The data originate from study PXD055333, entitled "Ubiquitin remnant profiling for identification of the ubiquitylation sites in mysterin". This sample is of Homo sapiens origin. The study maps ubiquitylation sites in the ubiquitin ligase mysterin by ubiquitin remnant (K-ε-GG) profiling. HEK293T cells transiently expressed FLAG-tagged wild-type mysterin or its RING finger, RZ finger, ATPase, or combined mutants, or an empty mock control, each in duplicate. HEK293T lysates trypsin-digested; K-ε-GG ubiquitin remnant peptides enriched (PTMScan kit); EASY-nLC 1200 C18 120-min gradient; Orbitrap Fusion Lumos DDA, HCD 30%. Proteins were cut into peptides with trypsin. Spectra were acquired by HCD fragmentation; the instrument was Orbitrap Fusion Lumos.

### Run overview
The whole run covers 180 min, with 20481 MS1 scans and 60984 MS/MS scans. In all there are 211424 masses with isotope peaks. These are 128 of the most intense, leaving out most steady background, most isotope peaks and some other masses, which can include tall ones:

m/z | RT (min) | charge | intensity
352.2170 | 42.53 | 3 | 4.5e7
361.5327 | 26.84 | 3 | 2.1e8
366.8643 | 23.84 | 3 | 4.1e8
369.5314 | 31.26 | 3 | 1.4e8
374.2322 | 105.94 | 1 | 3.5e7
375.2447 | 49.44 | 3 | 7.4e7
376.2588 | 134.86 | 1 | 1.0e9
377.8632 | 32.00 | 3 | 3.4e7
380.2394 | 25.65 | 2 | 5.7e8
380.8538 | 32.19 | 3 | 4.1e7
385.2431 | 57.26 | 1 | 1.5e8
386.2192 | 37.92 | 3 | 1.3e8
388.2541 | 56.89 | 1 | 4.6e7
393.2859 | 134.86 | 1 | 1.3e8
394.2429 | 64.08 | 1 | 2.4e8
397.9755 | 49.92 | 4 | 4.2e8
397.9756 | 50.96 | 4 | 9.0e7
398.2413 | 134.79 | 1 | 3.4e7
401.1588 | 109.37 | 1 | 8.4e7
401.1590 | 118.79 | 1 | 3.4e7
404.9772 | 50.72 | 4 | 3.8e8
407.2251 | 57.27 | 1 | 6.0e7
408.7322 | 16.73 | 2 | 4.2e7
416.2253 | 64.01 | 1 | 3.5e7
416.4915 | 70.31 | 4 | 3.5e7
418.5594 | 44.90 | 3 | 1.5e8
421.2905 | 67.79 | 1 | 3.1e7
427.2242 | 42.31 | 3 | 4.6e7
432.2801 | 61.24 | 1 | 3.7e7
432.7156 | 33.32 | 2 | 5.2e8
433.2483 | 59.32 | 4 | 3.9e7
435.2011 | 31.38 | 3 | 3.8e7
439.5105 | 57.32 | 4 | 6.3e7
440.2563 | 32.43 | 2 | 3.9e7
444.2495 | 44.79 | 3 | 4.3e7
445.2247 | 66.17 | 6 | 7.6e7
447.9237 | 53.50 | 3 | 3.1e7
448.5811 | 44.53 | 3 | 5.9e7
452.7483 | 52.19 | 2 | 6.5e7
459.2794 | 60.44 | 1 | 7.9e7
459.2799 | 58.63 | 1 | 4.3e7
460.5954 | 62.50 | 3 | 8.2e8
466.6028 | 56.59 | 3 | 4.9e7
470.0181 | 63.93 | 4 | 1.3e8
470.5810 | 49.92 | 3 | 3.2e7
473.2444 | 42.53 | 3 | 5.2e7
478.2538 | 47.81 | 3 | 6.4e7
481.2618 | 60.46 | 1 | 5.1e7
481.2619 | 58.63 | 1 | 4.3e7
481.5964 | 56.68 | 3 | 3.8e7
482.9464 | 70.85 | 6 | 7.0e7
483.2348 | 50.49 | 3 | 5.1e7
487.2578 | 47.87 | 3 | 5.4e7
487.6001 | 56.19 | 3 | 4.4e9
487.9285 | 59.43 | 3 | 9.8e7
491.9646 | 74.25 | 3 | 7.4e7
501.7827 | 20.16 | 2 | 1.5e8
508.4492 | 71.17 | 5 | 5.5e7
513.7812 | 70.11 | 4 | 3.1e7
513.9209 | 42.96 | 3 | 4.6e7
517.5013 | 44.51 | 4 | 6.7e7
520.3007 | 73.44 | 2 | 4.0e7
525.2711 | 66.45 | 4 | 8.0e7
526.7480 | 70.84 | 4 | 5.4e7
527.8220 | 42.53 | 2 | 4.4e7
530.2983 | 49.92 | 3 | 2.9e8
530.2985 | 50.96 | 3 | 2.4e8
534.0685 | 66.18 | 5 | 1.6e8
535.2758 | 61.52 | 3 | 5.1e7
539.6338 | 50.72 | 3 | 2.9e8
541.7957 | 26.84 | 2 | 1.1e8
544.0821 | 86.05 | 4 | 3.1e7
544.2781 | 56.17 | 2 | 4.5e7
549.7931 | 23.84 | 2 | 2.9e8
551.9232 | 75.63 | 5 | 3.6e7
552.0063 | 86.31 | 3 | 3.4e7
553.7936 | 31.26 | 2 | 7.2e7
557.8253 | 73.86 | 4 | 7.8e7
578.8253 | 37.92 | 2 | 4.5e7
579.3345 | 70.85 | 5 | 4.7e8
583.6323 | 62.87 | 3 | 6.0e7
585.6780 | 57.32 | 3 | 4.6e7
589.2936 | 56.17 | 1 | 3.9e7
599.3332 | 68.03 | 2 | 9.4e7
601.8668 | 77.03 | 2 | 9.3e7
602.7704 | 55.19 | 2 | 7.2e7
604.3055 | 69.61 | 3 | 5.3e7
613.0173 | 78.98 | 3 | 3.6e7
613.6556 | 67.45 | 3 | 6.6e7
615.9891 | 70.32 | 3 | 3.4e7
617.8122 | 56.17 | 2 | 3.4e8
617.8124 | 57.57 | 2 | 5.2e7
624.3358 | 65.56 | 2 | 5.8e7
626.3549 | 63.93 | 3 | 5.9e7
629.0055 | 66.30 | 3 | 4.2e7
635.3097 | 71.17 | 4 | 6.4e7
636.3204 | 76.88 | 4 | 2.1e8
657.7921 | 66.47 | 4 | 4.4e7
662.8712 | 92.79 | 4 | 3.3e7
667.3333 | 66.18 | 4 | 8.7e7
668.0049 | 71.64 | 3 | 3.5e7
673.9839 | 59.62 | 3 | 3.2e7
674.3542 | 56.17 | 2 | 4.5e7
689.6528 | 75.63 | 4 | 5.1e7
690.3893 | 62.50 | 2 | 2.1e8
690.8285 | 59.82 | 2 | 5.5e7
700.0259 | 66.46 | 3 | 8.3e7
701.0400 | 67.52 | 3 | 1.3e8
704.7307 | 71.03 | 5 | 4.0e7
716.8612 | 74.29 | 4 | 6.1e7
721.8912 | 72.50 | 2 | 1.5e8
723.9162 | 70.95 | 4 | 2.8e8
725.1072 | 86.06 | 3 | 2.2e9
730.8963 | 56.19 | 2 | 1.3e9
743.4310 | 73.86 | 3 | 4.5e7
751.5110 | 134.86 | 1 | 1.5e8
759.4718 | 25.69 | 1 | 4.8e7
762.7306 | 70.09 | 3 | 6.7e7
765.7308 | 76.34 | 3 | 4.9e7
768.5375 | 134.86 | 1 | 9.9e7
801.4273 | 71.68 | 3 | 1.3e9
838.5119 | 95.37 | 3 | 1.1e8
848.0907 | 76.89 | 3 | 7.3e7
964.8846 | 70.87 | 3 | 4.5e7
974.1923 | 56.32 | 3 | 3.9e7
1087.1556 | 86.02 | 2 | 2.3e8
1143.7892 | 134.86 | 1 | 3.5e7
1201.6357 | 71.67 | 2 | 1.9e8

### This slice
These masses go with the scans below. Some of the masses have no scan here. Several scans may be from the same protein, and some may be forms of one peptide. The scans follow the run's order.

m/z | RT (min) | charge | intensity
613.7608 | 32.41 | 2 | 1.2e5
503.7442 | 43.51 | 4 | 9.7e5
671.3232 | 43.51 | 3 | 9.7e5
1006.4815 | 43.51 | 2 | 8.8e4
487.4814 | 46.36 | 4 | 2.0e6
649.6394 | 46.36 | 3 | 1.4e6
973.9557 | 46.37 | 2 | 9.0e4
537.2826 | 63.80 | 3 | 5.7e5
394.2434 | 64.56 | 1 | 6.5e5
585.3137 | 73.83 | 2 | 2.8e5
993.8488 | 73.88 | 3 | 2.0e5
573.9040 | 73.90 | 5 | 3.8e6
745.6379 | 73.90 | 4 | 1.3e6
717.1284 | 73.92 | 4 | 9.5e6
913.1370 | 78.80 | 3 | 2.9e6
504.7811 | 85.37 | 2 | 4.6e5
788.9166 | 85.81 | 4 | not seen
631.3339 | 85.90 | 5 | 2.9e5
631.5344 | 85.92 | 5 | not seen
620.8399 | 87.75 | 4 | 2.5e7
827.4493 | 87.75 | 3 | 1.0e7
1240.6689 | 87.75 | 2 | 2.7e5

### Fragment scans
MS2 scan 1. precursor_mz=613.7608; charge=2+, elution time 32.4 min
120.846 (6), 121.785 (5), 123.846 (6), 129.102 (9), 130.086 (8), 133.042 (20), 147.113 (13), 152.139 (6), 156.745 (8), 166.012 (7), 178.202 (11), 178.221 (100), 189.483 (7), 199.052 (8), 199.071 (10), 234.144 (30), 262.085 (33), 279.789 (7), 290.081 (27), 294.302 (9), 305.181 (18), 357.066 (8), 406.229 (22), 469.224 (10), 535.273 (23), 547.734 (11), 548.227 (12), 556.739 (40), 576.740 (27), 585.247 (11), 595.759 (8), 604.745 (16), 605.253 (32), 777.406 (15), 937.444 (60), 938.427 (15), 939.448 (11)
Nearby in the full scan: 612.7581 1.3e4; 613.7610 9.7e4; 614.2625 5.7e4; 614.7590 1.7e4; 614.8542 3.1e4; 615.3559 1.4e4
Fragment annotation:
y1 147.11
y2 234.14
y3 305.18
y4 406.23
y5 535.27
y6 777.41
y7 937.44
y7^2+ 469.22
b2 290.08
y1-H2O 129.10
y1-NH3 130.09
a1 133.04
a2 262.09
p-NH3^2+ 605.25
What it could be:
1. C[Carbamidomethyl]EC[Carbamidomethyl]K[GG]ETASK, very high, 99%
From: E3 ubiquitin-protein ligase RNF213 (RNF213, Q63HN8)

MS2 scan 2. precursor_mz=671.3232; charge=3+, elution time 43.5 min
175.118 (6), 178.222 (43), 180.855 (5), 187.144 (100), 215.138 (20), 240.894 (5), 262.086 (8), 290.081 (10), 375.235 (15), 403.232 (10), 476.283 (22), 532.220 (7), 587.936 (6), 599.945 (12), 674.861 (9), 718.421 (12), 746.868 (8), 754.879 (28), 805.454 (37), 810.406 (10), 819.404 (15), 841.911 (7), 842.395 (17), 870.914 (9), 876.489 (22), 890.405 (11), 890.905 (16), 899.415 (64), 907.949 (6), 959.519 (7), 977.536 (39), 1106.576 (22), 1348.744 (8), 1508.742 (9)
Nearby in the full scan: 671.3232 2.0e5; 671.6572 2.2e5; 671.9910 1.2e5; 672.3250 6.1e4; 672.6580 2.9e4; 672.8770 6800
Fragment annotation:
y1 175.12
y3 375.24
y4 476.28
y5 718.42
y6 805.45
y6^2+ 403.23
y7 876.49
y8 977.54
y9 1106.58
y10^2+ 674.86
y11 1508.74
y11^2+ 754.88
y12^2+ 819.40
y13^2+ 899.42
y13^3+ 599.95
b2 215.14
y8-H2O 959.52
y12-H2O^2+ 810.41
y13-H2O^2+ 890.41
y13-NH3^2+ 890.91
a2 187.14
C[Carbamidomethyl]E-CO internal 262.09
C[Carbamidomethyl]E internal 290.08
EC[Carbamidomethyl]K[GG] internal 532.22
What it could be:
1. TLC[Carbamidomethyl]EC[Carbamidomethyl]K[GG]ETASK[GG]TLSR, high, 85%
From: E3 ubiquitin-protein ligase RNF213 (RNF213, Q63HN8)

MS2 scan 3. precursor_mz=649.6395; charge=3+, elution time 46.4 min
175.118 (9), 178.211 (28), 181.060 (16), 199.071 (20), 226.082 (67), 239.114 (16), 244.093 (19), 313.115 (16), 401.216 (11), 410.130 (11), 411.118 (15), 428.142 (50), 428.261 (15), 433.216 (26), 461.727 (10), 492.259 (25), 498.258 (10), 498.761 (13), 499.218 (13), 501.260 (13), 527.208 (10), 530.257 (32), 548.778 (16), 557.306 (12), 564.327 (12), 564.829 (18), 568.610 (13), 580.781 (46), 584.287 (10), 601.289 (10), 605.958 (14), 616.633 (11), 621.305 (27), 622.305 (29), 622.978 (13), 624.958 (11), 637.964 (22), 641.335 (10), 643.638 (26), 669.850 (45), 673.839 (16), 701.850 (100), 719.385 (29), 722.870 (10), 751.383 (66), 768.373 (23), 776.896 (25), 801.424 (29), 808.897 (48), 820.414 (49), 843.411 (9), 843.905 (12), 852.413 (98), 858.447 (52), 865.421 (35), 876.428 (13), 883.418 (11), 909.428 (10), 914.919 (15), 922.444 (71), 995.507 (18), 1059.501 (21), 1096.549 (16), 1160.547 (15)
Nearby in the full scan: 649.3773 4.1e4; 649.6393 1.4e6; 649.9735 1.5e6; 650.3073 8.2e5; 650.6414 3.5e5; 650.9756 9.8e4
Fragment annotation:
y1 175.12
y4 492.26
y5 621.31
y6 768.37
y7 865.42
y7^2+ 433.22
y8 922.44
y8^2+ 461.73
y9 1059.50
y9^2+ 530.26
y10 1160.55
y10^2+ 580.78
y11^2+ 701.85
y12^2+ 751.38
y13^2+ 808.90
y14^2+ 852.41
y14^3+ 568.61
y15^2+ 909.43
b2 244.09
y4-CH4SO 428.26
y5-CH4SO 557.31
y7-CH4SO 801.42
y7-CH4SO^2+ 401.22
y8-CH4SO 858.45
y9-CH4SO 995.51
y9-CH4SO^2+ 498.26
y10-CH4SO 1096.55
y10-CH4SO^2+ 548.78
y11-CH4SO^2+ 669.85
y12-CH4SO^2+ 719.39
y13-CH4SO^2+ 776.90
y14-CH4SO^2+ 820.41
y14-H2O^2+ 843.41
y14-NH3^2+ 843.91
b2-H2O 226.08
b3-H2O 313.12
b4-H2O 428.14
b5-H2O 527.21
p-H2O^3+ 643.64
TH internal 239.11
y9-CH4SO^2+ iso1 498.76
What it could be:
1. ENSDVK[GG]THGPFEAVM[Oxidation]R, very high, 99%
From: E3 ubiquitin-protein ligase RNF213 (RNF213, Q63HN8)

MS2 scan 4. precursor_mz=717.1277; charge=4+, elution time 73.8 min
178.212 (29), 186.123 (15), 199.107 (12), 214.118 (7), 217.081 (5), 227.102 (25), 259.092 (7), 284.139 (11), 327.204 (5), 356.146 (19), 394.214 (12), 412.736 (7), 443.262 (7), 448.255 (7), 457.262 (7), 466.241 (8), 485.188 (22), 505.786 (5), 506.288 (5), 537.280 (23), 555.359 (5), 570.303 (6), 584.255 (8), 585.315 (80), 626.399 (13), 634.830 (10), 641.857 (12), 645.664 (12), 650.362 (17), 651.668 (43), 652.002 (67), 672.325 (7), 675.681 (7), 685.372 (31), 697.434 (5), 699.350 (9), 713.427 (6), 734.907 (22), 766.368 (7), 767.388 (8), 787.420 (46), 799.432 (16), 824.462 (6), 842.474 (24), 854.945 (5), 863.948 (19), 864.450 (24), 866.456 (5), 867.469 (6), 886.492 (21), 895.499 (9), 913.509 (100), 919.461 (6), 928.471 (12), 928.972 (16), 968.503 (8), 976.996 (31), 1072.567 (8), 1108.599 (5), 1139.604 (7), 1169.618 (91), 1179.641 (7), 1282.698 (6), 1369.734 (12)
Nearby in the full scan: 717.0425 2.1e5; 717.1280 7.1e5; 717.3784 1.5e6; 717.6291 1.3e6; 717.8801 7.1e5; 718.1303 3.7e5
Fragment annotation:
y3 466.24
y4 537.28
y5 650.36
y6 787.42
y6^2+ 394.21
y7 886.49
y8 1072.57
y9 1169.62
y9^2+ 585.32
y10 1282.70
y10^2+ 641.86
y11 1369.73
y11^2+ 685.37
y12^2+ 734.91
y13^2+ 799.43
y14^2+ 863.95
y15^2+ 928.47
y16^2+ 977.00
y16^3+ 651.67
b4 555.36
b5 626.40
b6 713.43
b7 842.47
b8 913.51
b8^2+ 457.26
b9^2+ 505.79
b10 1139.60
b10^2+ 570.30
b11^2+ 634.83
b12^2+ 699.35
y14-H2O^2+ 854.95
y15-H2O^2+ 919.46
b7-H2O 824.46
b7-H2O^2+ 412.74
b8-H2O 895.50
b8-H2O^2+ 448.26
PE-CO internal 199.11
SE internal 217.08
PE internal 227.10
EE internal 259.09
PW internal 284.14
PEE internal 356.15
PEEE internal 485.19
PEEEV internal 584.26
b9^2+ iso1 506.29
y16^3+ iso1 652.00
y14^2+ iso1 864.45
y15^2+ iso1 928.97
What it could be:
1. KLK[GG]AASEAPEEEVSLPWVHLAYQR, low, 55%
2. K[GG]LKAASEAPEEEVSLPWVHLAYQR, low, 45%
The site of the modification is ambiguous.
From: E3 ubiquitin-protein ligase RNF213 (RNF213, Q63HN8)

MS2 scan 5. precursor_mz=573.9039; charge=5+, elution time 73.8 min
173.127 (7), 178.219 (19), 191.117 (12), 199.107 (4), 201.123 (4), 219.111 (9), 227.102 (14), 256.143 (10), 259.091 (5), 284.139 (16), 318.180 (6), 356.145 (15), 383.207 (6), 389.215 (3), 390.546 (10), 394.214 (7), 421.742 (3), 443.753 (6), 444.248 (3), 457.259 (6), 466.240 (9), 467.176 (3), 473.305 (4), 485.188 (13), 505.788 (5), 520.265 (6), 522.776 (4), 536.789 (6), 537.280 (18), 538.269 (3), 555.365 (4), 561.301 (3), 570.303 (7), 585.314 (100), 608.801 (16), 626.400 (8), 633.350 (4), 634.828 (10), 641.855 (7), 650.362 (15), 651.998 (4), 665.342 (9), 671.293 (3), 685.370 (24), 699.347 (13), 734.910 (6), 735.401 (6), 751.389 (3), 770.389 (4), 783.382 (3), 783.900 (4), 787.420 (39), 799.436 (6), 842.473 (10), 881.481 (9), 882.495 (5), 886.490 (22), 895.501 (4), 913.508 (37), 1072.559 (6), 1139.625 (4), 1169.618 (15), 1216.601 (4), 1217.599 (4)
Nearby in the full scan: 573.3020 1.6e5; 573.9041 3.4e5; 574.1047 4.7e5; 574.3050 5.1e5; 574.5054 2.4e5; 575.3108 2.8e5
Fragment annotation:
y3 466.24
y4 537.28
y5 650.36
y6 787.42
y6^2+ 394.21
y7 886.49
y7^2+ 443.75
y8 1072.56
y8^2+ 536.79
y9 1169.62
y9^2+ 585.31
y9^3+ 390.55
y10^2+ 641.86
y11^2+ 685.37
y12^2+ 734.91
y13^2+ 799.44
b4 555.37
b5 626.40
b7 842.47
b7^2+ 421.74
b8 913.51
b8^2+ 457.26
b9^2+ 505.79
b10^2+ 570.30
b11^2+ 634.83
b12^2+ 699.35
y6-NH3 770.39
y10-NH3^2+ 633.35
b8-H2O 895.50
b10-H2O^2+ 561.30
b14-H2O^2+ 783.38
SL-CO internal 173.13
PE-CO internal 199.11
SL internal 201.12
PE internal 227.10
PW-CO internal 256.14
EE internal 259.09
PW internal 284.14
PEE internal 356.15
PWV internal 383.21
PEEE internal 485.19
PWVH internal 520.27
PEEEVS internal 671.29
What it could be:
1. KLK[GG]AASEAPEEEVSLPWVHLAYQR, low, 55%
2. K[GG]LKAASEAPEEEVSLPWVHLAYQR, low, 40%
The site of the modification is ambiguous.
From: E3 ubiquitin-protein ligase RNF213 (RNF213, Q63HN8)

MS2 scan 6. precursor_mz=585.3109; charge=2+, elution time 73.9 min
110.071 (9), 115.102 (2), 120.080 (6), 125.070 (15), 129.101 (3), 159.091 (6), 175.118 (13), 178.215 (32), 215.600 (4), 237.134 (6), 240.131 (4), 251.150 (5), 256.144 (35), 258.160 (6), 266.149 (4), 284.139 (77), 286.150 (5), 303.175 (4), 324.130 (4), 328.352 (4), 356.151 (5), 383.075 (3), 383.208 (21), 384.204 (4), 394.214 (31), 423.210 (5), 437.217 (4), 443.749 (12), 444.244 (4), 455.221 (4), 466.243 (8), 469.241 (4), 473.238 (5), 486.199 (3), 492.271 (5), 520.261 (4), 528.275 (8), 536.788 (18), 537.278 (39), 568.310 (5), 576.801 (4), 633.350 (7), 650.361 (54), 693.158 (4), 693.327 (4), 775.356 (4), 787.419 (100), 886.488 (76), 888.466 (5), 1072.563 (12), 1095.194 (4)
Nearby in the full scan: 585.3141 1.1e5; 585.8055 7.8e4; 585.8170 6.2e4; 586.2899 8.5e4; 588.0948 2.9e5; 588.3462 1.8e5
Fragment annotation:
y1 175.12
y2 303.18
y3 466.24
y4 537.28
y5 650.36
y6 787.42
y6^2+ 394.21
y7 886.49
y7^2+ 443.75
y8 1072.56
y8^2+ 536.79
b2 284.14
b3 383.21
b4 520.26
b5 633.35
y2-NH3 286.15
y8-NH3^2+ 528.28
a2 256.14
a4 492.27
p-NH3^2+ 576.80
VH internal 237.13
HL internal 251.15
WVH internal 423.21
immonium H 110.07
immonium W 159.09
What it could be:
1. PWVHLAYQR, high, 90%
From: E3 ubiquitin-protein ligase RNF213 (RNF213, Q63HN8)

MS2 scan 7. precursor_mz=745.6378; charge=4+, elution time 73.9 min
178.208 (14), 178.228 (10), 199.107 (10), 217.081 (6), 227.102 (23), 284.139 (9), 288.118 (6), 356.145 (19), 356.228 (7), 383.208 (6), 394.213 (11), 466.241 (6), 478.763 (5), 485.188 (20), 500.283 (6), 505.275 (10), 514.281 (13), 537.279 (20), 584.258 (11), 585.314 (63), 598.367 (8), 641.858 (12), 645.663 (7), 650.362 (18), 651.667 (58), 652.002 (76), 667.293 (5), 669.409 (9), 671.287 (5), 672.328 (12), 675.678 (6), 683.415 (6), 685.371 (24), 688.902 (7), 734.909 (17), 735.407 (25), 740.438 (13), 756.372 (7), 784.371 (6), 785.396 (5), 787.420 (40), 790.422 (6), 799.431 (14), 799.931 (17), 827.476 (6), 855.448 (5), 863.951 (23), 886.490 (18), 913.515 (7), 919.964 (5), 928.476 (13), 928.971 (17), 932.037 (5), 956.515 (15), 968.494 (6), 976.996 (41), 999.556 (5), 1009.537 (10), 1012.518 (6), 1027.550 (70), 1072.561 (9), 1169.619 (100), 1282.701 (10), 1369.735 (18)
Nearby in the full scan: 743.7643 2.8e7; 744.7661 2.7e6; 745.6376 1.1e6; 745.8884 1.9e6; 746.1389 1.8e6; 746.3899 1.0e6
Relative to scan 6, this peptide measures about 1809.91 Da heavier. Recurring here: scan 6's y3, y4, y5, y6, y6^2+, y7 and y8.
Fragment annotation:
y3 466.24
y4 537.28
y5 650.36
y6 787.42
y6^2+ 394.21
y7 886.49
y8 1072.56
y9 1169.62
y9^2+ 585.31
y10 1282.70
y10^2+ 641.86
y11 1369.74
y11^2+ 685.37
y12^2+ 734.91
y13^2+ 799.43
y14^2+ 863.95
y15^2+ 928.48
y16^2+ 977.00
y16^3+ 651.67
y17^2+ 1012.52
b2 356.23
b3 598.37
b4 669.41
b5 740.44
b6 827.48
b7 956.52
b7^2+ 478.76
b8 1027.55
b8^2+ 514.28
b12^2+ 756.37
y13-H2O^2+ 790.42
y15-NH3^2+ 919.96
y16-NH3^2+ 968.49
b8-H2O 1009.54
b8-H2O^2+ 505.28
a8 999.56
PE-CO internal 199.11
SE internal 217.08
PE internal 227.10
PW internal 284.14
ASE internal 288.12
PEE internal 356.15
PWV internal 383.21
PEEE internal 485.19
PEEEV internal 584.26
PEEEVS internal 671.29
y16^3+ iso1 652.00
y12^2+ iso1 735.41
y13^2+ iso1 799.93
y15^2+ iso1 928.97
What it could be:
1. K[GG]LK[GG]AASEAPEEEVSLPWVHLAYQR, low, 50%
From: E3 ubiquitin-protein ligase RNF213 (RNF213, Q63HN8), if the peptide is right

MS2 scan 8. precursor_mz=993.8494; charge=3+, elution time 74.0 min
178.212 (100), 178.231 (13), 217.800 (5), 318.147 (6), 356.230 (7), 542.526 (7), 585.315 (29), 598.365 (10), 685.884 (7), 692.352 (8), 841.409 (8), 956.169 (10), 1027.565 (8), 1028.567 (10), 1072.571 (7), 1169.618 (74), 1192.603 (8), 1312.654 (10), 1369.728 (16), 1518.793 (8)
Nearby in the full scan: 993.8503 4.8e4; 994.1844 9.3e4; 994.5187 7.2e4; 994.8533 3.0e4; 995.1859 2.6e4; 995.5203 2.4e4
Fragment annotation:
y8 1072.57
y9 1169.62
y9^2+ 585.32
y11 1369.73
y22^2+ 1312.65
b2 356.23
b3 598.37
b8 1027.57
What it could be:
1. K[GG]LK[GG]AASEAPEEEVSLPWVHLAYQR, low, 40%
From: E3 ubiquitin-protein ligase RNF213 (RNF213, Q63HN8), if the peptide is right

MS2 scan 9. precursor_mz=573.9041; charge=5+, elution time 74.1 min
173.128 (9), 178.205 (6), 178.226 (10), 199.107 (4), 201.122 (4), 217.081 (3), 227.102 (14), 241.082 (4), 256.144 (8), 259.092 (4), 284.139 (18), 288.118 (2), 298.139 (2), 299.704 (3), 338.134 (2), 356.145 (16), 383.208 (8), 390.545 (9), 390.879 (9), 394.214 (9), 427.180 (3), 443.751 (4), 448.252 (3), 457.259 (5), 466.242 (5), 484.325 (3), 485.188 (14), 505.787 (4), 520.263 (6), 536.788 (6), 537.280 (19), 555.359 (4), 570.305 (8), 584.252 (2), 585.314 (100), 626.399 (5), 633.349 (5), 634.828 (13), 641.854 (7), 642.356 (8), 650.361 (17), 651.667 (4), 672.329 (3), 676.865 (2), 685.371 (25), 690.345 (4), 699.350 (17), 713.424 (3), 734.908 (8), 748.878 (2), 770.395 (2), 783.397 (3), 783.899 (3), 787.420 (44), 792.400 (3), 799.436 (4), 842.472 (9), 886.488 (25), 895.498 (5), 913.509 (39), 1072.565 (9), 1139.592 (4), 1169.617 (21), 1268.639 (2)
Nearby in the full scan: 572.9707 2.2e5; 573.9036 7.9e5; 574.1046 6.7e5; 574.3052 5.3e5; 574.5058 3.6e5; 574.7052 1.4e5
Relative to scan 6, this peptide measures about 1695.88 Da heavier. The peaks in common include scan 6's y4, y5, y6, y6^2+, y7, y7^2+, y8 and y8^2+.
Fragment annotation:
y3 466.24
y4 537.28
y5 650.36
y6 787.42
y6^2+ 394.21
y7 886.49
y7^2+ 443.75
y8 1072.57
y8^2+ 536.79
y9 1169.62
y9^2+ 585.31
y9^3+ 390.55
y10^2+ 641.85
y11^2+ 685.37
y12^2+ 734.91
y13^2+ 799.44
y16^3+ 651.67
b3 484.33
b4 555.36
b5 626.40
b6 713.42
b7 842.47
b8 913.51
b8^2+ 457.26
b9^2+ 505.79
b10 1139.59
b10^2+ 570.31
b11 1268.64
b11^2+ 634.83
b12^2+ 699.35
b13^2+ 748.88
b14^2+ 792.40
y6-NH3 770.40
y10-NH3^2+ 633.35
y11-NH3^2+ 676.87
b8-H2O 895.50
b8-H2O^2+ 448.25
b12-H2O^2+ 690.35
b14-H2O^2+ 783.40
SL-CO internal 173.13
PE-CO internal 199.11
SL internal 201.12
SE internal 217.08
PE internal 227.10
EE-H2O internal 241.08
PW-CO internal 256.14
EE internal 259.09
PW internal 284.14
ASE internal 288.12
EAP internal 298.14
PEE-H2O internal 338.13
PEE internal 356.15
PWV internal 383.21
EAPE internal 427.18
PEEE internal 485.19
PWVH internal 520.26
PEEEV internal 584.25
y9^3+ iso1 390.88
y10^2+ iso1 642.36
b14-H2O^2+ iso1 783.90
What it could be:
1. KLK[GG]AASEAPEEEVSLPWVHLAYQR, moderate, 75%
2. K[GG]LKAASEAPEEEVSLPWVHLAYQR, very low, 20%
The site of the modification is ambiguous.
From: E3 ubiquitin-protein ligase RNF213 (RNF213, Q63HN8)

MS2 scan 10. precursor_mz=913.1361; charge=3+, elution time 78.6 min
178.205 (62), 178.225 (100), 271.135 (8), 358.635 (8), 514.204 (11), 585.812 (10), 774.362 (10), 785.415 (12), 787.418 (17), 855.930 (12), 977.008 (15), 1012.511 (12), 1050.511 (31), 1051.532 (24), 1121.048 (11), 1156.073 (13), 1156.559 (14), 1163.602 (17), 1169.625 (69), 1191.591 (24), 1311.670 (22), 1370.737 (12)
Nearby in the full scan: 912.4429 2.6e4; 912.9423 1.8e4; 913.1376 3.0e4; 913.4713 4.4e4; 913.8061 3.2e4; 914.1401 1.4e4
Fragment annotation:
y6 787.42
y9 1169.63
y16^2+ 977.01
y17^2+ 1012.51
y20^2+ 1156.07
y21^2+ 1191.59
b7 785.42
What it could be:
1. LK[GG]AASEAPEEEVSLPWVHLAYQR, high, 90%
From: E3 ubiquitin-protein ligase RNF213 (RNF213, Q63HN8)

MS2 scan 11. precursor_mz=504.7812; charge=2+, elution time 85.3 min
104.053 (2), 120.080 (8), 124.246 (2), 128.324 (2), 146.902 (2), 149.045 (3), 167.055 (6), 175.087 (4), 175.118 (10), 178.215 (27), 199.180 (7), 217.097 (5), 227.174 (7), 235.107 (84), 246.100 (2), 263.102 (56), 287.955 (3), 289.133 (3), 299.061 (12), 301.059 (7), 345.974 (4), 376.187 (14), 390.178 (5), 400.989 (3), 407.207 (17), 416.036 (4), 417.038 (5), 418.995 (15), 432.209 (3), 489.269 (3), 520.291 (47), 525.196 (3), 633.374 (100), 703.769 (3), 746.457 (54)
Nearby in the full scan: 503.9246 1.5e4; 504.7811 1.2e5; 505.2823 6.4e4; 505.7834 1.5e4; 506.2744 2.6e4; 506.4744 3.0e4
Fragment annotation:
y1 175.12
y3 407.21
y4 520.29
y5 633.37
y6 746.46
b2 263.10
b3 376.19
b4 489.27
y2-NH3 289.13
y3-NH3 390.18
a2 235.11
IL-CO internal 199.18
IL internal 227.17
immonium M 104.05
immonium F 120.08
What it could be:
1. DFILLTMR, very high, 99%
From: E3 ubiquitin-protein ligase RNF213 (RNF213, Q63HN8)

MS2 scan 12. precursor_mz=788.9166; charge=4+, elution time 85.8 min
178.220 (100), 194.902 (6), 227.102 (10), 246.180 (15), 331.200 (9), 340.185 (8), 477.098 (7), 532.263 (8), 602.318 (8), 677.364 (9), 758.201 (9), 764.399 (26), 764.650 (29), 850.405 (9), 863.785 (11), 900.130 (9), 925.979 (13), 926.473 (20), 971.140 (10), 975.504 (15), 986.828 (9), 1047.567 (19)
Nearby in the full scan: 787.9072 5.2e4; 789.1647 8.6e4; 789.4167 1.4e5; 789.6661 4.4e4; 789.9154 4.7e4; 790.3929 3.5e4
Fragment annotation:
y2 246.18
y14^2+ 925.98
y15^2+ 975.50
b11^2+ 602.32
y14^2+ iso1 926.47
What it could be:
1. VPELQGLVTEHVFLLDK[GG]C[Carbamidomethyl]LRENSDVK, low, 55%
From: E3 ubiquitin-protein ligase RNF213 (RNF213, Q63HN8), if the peptide is right

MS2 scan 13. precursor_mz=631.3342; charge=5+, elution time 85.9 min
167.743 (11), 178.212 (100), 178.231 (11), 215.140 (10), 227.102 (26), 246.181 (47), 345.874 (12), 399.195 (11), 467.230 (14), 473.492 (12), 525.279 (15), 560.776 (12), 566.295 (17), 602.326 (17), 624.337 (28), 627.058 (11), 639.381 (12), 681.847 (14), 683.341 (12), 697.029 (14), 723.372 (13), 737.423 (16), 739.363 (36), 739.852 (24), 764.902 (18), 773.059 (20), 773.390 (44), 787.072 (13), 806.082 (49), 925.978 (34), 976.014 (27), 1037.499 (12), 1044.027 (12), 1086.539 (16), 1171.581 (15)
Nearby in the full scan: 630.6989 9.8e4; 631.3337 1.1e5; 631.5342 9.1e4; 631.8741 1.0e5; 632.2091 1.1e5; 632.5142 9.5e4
Fragment annotation:
y2 246.18
y9^2+ 560.78
y10^2+ 681.85
y11^2+ 739.36
y14^2+ 925.98
y16^2+ 1044.03
y18^3+ 773.06
y19^3+ 806.08
b6 624.34
b7 737.42
b11^2+ 602.33
y18^3+ iso1 773.39
What it could be:
1. VPELQGLVTEHVFLLDK[GG]C[Carbamidomethyl]LRENSDVK, high, 90%
From: E3 ubiquitin-protein ligase RNF213 (RNF213, Q63HN8)

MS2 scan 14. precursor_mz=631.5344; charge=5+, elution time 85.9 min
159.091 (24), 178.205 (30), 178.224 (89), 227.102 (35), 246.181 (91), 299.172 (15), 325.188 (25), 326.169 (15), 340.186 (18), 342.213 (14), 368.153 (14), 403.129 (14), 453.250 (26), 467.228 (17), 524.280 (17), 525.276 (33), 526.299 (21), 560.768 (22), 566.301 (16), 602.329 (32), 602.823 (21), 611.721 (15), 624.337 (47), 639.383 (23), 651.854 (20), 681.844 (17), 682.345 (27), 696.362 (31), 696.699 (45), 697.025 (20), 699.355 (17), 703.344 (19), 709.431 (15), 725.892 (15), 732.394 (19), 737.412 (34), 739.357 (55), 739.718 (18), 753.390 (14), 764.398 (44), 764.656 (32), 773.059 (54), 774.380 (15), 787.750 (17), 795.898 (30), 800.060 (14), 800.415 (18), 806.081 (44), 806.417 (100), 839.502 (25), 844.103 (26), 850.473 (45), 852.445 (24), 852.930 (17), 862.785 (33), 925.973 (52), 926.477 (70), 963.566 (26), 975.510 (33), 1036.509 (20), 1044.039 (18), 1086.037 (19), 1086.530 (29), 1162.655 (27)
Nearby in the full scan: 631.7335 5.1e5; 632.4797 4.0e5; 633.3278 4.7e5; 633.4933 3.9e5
Fragment annotation:
y2 246.18
y9^2+ 560.77
y10^2+ 681.84
y11^2+ 739.36
y12^2+ 795.90
y13^2+ 852.45
y14^2+ 925.97
y15^2+ 975.51
y16^2+ 1044.04
y16^3+ 696.36
y18^3+ 773.06
y19^3+ 806.08
y21^3+ 862.79
y23^5+ 566.30
b3 326.17
b6 624.34
b7 737.41
b11^2+ 602.33
b12^2+ 651.85
LQG internal 299.17
PEL internal 340.19
VTEH internal 467.23
y10^2+ iso1 682.35
y16^3+ iso1 696.70
y19^3+ iso1 806.42
y14^2+ iso1 926.48
What it could be:
1. VPELQGLVTEHVFLLDK[GG]C[Carbamidomethyl]LRENSDVK isolated at M+1, low, 60%
2. VPELQGLVTEHVFLLDKC[Carbamidomethyl]LRENSDVK[GG] isolated at M+1, very low, 35%
The site of the modification is ambiguous.
From: E3 ubiquitin-protein ligase RNF213 (RNF213, Q63HN8)

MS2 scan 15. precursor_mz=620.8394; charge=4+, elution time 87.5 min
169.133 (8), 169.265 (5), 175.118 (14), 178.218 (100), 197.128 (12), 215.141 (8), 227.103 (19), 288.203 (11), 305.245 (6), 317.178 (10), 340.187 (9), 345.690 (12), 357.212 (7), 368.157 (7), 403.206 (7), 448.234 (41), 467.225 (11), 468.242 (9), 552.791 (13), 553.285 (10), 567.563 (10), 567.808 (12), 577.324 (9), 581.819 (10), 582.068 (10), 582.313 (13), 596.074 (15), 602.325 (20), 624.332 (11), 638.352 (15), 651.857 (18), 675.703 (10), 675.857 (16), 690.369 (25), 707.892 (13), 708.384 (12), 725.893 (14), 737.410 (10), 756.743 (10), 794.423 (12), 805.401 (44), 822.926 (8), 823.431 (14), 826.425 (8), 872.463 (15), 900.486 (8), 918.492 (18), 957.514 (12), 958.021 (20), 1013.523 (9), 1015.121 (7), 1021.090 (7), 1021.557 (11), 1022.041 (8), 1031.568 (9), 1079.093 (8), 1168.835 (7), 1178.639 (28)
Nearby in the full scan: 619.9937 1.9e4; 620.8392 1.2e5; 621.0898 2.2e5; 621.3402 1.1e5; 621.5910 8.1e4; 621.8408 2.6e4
Against scan 13, this peptide measures about 672.31 Da lighter. The peaks in common include that scan's b6, b7 and b11^2+. Shifted by that mass, divided by the ion's charge: scan 13's y10^2+ to 345.69 (y4^2+ here), y11^2+ to 403.21 (y5^2+ here).
Fragment annotation:
y1 175.12
y2 288.20
y3 448.23
y4 690.37
y4^2+ 345.69
y5 805.40
y5^2+ 403.21
y6 918.49
y7 1031.57
y8 1178.64
y10^2+ 707.89
y12^2+ 822.93
y13^2+ 872.46
y15^2+ 957.51
y16^2+ 1021.56
y19^3+ 794.42
y19^4+ 596.07
b2 197.13
b6 624.33
b7 737.41
b11^2+ 602.33
b12^2+ 651.86
y6-H2O 900.49
a2 169.13
PE internal 227.10
PEL internal 340.19
TEH internal 368.16
VTEH internal 467.23
PELQ internal 468.24
PELQGL internal 638.35
y12^2+ iso1 823.43
y15^2+ iso1 958.02
What it could be:
1. VPELQGLVTEHVFLLDK[GG]C[Carbamidomethyl]LR, very high, 99%
From: E3 ubiquitin-protein ligase RNF213 (RNF213, Q63HN8)

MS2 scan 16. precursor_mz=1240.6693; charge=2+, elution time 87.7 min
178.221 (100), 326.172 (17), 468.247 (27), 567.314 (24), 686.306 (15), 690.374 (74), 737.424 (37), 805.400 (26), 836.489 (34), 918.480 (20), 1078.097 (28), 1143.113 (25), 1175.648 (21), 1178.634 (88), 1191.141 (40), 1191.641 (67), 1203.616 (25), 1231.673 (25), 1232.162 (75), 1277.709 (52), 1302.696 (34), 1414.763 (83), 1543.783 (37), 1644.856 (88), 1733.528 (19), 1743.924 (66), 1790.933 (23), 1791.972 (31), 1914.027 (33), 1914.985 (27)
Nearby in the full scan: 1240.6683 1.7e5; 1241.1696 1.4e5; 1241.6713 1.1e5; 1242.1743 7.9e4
Same neutral mass as scan 15, at another charge and at about the same time. Shared peaks include scan 15's b7, y4, y5, y6 and y8.
Fragment annotation:
y4 690.37
y5 805.40
y6 918.48
y8 1178.63
y9 1277.71
y10 1414.76
y12 1644.86
y13 1743.92
y15 1914.03
y17^2+ 1078.10
y19^2+ 1191.14
b3 326.17
b5 567.31
b7 737.42
b8 836.49
b12 1302.70
p-H2O^2+ 1231.67
p-NH3^2+ 1232.16
PELQ internal 468.25
y19^2+ iso1 1191.64
What it could be:
1. VPELQGLVTEHVFLLDK[GG]C[Carbamidomethyl]LR, very high, 99%
From: E3 ubiquitin-protein ligase RNF213 (RNF213, Q63HN8)

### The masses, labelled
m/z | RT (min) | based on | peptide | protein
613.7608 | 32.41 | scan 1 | C[Carbamidomethyl]EC[Carbamidomethyl]K[GG]ETASK | RNF213
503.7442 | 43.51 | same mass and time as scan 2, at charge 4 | TLC[Carbamidomethyl]EC[Carbamidomethyl]K[GG]ETASK[GG]TLSR | RNF213
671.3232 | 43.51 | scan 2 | TLC[Carbamidomethyl]EC[Carbamidomethyl]K[GG]ETASK[GG]TLSR | RNF213
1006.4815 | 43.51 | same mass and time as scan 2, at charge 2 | TLC[Carbamidomethyl]EC[Carbamidomethyl]K[GG]ETASK[GG]TLSR | RNF213
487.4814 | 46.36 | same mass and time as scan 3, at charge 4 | ENSDVK[GG]THGPFEAVM[Oxidation]R | RNF213
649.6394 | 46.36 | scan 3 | ENSDVK[GG]THGPFEAVM[Oxidation]R | RNF213
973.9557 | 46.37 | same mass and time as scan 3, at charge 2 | ENSDVK[GG]THGPFEAVM[Oxidation]R | RNF213
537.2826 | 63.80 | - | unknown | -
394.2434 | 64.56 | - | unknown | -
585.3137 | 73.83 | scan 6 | PWVHLAYQR | RNF213
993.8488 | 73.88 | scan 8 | K[GG]LK[GG]AASEAPEEEVSLPWVHLAYQR (only a guess) | RNF213, if the peptide is right
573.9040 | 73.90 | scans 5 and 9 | KLK[GG]AASEAPEEEVSLPWVHLAYQR (site uncertain) | RNF213
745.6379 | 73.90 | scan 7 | K[GG]LK[GG]AASEAPEEEVSLPWVHLAYQR (uncertain) | RNF213, if the peptide is right
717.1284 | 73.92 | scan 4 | KLK[GG]AASEAPEEEVSLPWVHLAYQR (site uncertain) | RNF213
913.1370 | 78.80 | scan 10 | LK[GG]AASEAPEEEVSLPWVHLAYQR | RNF213
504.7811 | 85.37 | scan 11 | DFILLTMR | RNF213
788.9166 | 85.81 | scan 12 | VPELQGLVTEHVFLLDK[GG]C[Carbamidomethyl]LRENSDVK (uncertain) | RNF213, if the peptide is right
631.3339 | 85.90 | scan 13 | VPELQGLVTEHVFLLDK[GG]C[Carbamidomethyl]LRENSDVK | RNF213
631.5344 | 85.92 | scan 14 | VPELQGLVTEHVFLLDK[GG]C[Carbamidomethyl]LRENSDVK isolated at M+1 (site uncertain) | RNF213
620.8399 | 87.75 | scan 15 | VPELQGLVTEHVFLLDK[GG]C[Carbamidomethyl]LR | RNF213
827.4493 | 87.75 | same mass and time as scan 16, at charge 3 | VPELQGLVTEHVFLLDK[GG]C[Carbamidomethyl]LR | RNF213
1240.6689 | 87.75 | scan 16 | VPELQGLVTEHVFLLDK[GG]C[Carbamidomethyl]LR | RNF213

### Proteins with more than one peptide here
- Scans 1, 2, 3, 4, 5, 6, 9, 10, 11, 13, 14, 15 and 16: 9 peptides of E3 ubiquitin-protein ligase RNF213 (RNF213, Q63HN8). These scans cover residues 3770-3777, 3797-3820 and 3941-3991 of its 5207 residues. Scans 7, 8 and 12 may belong here too.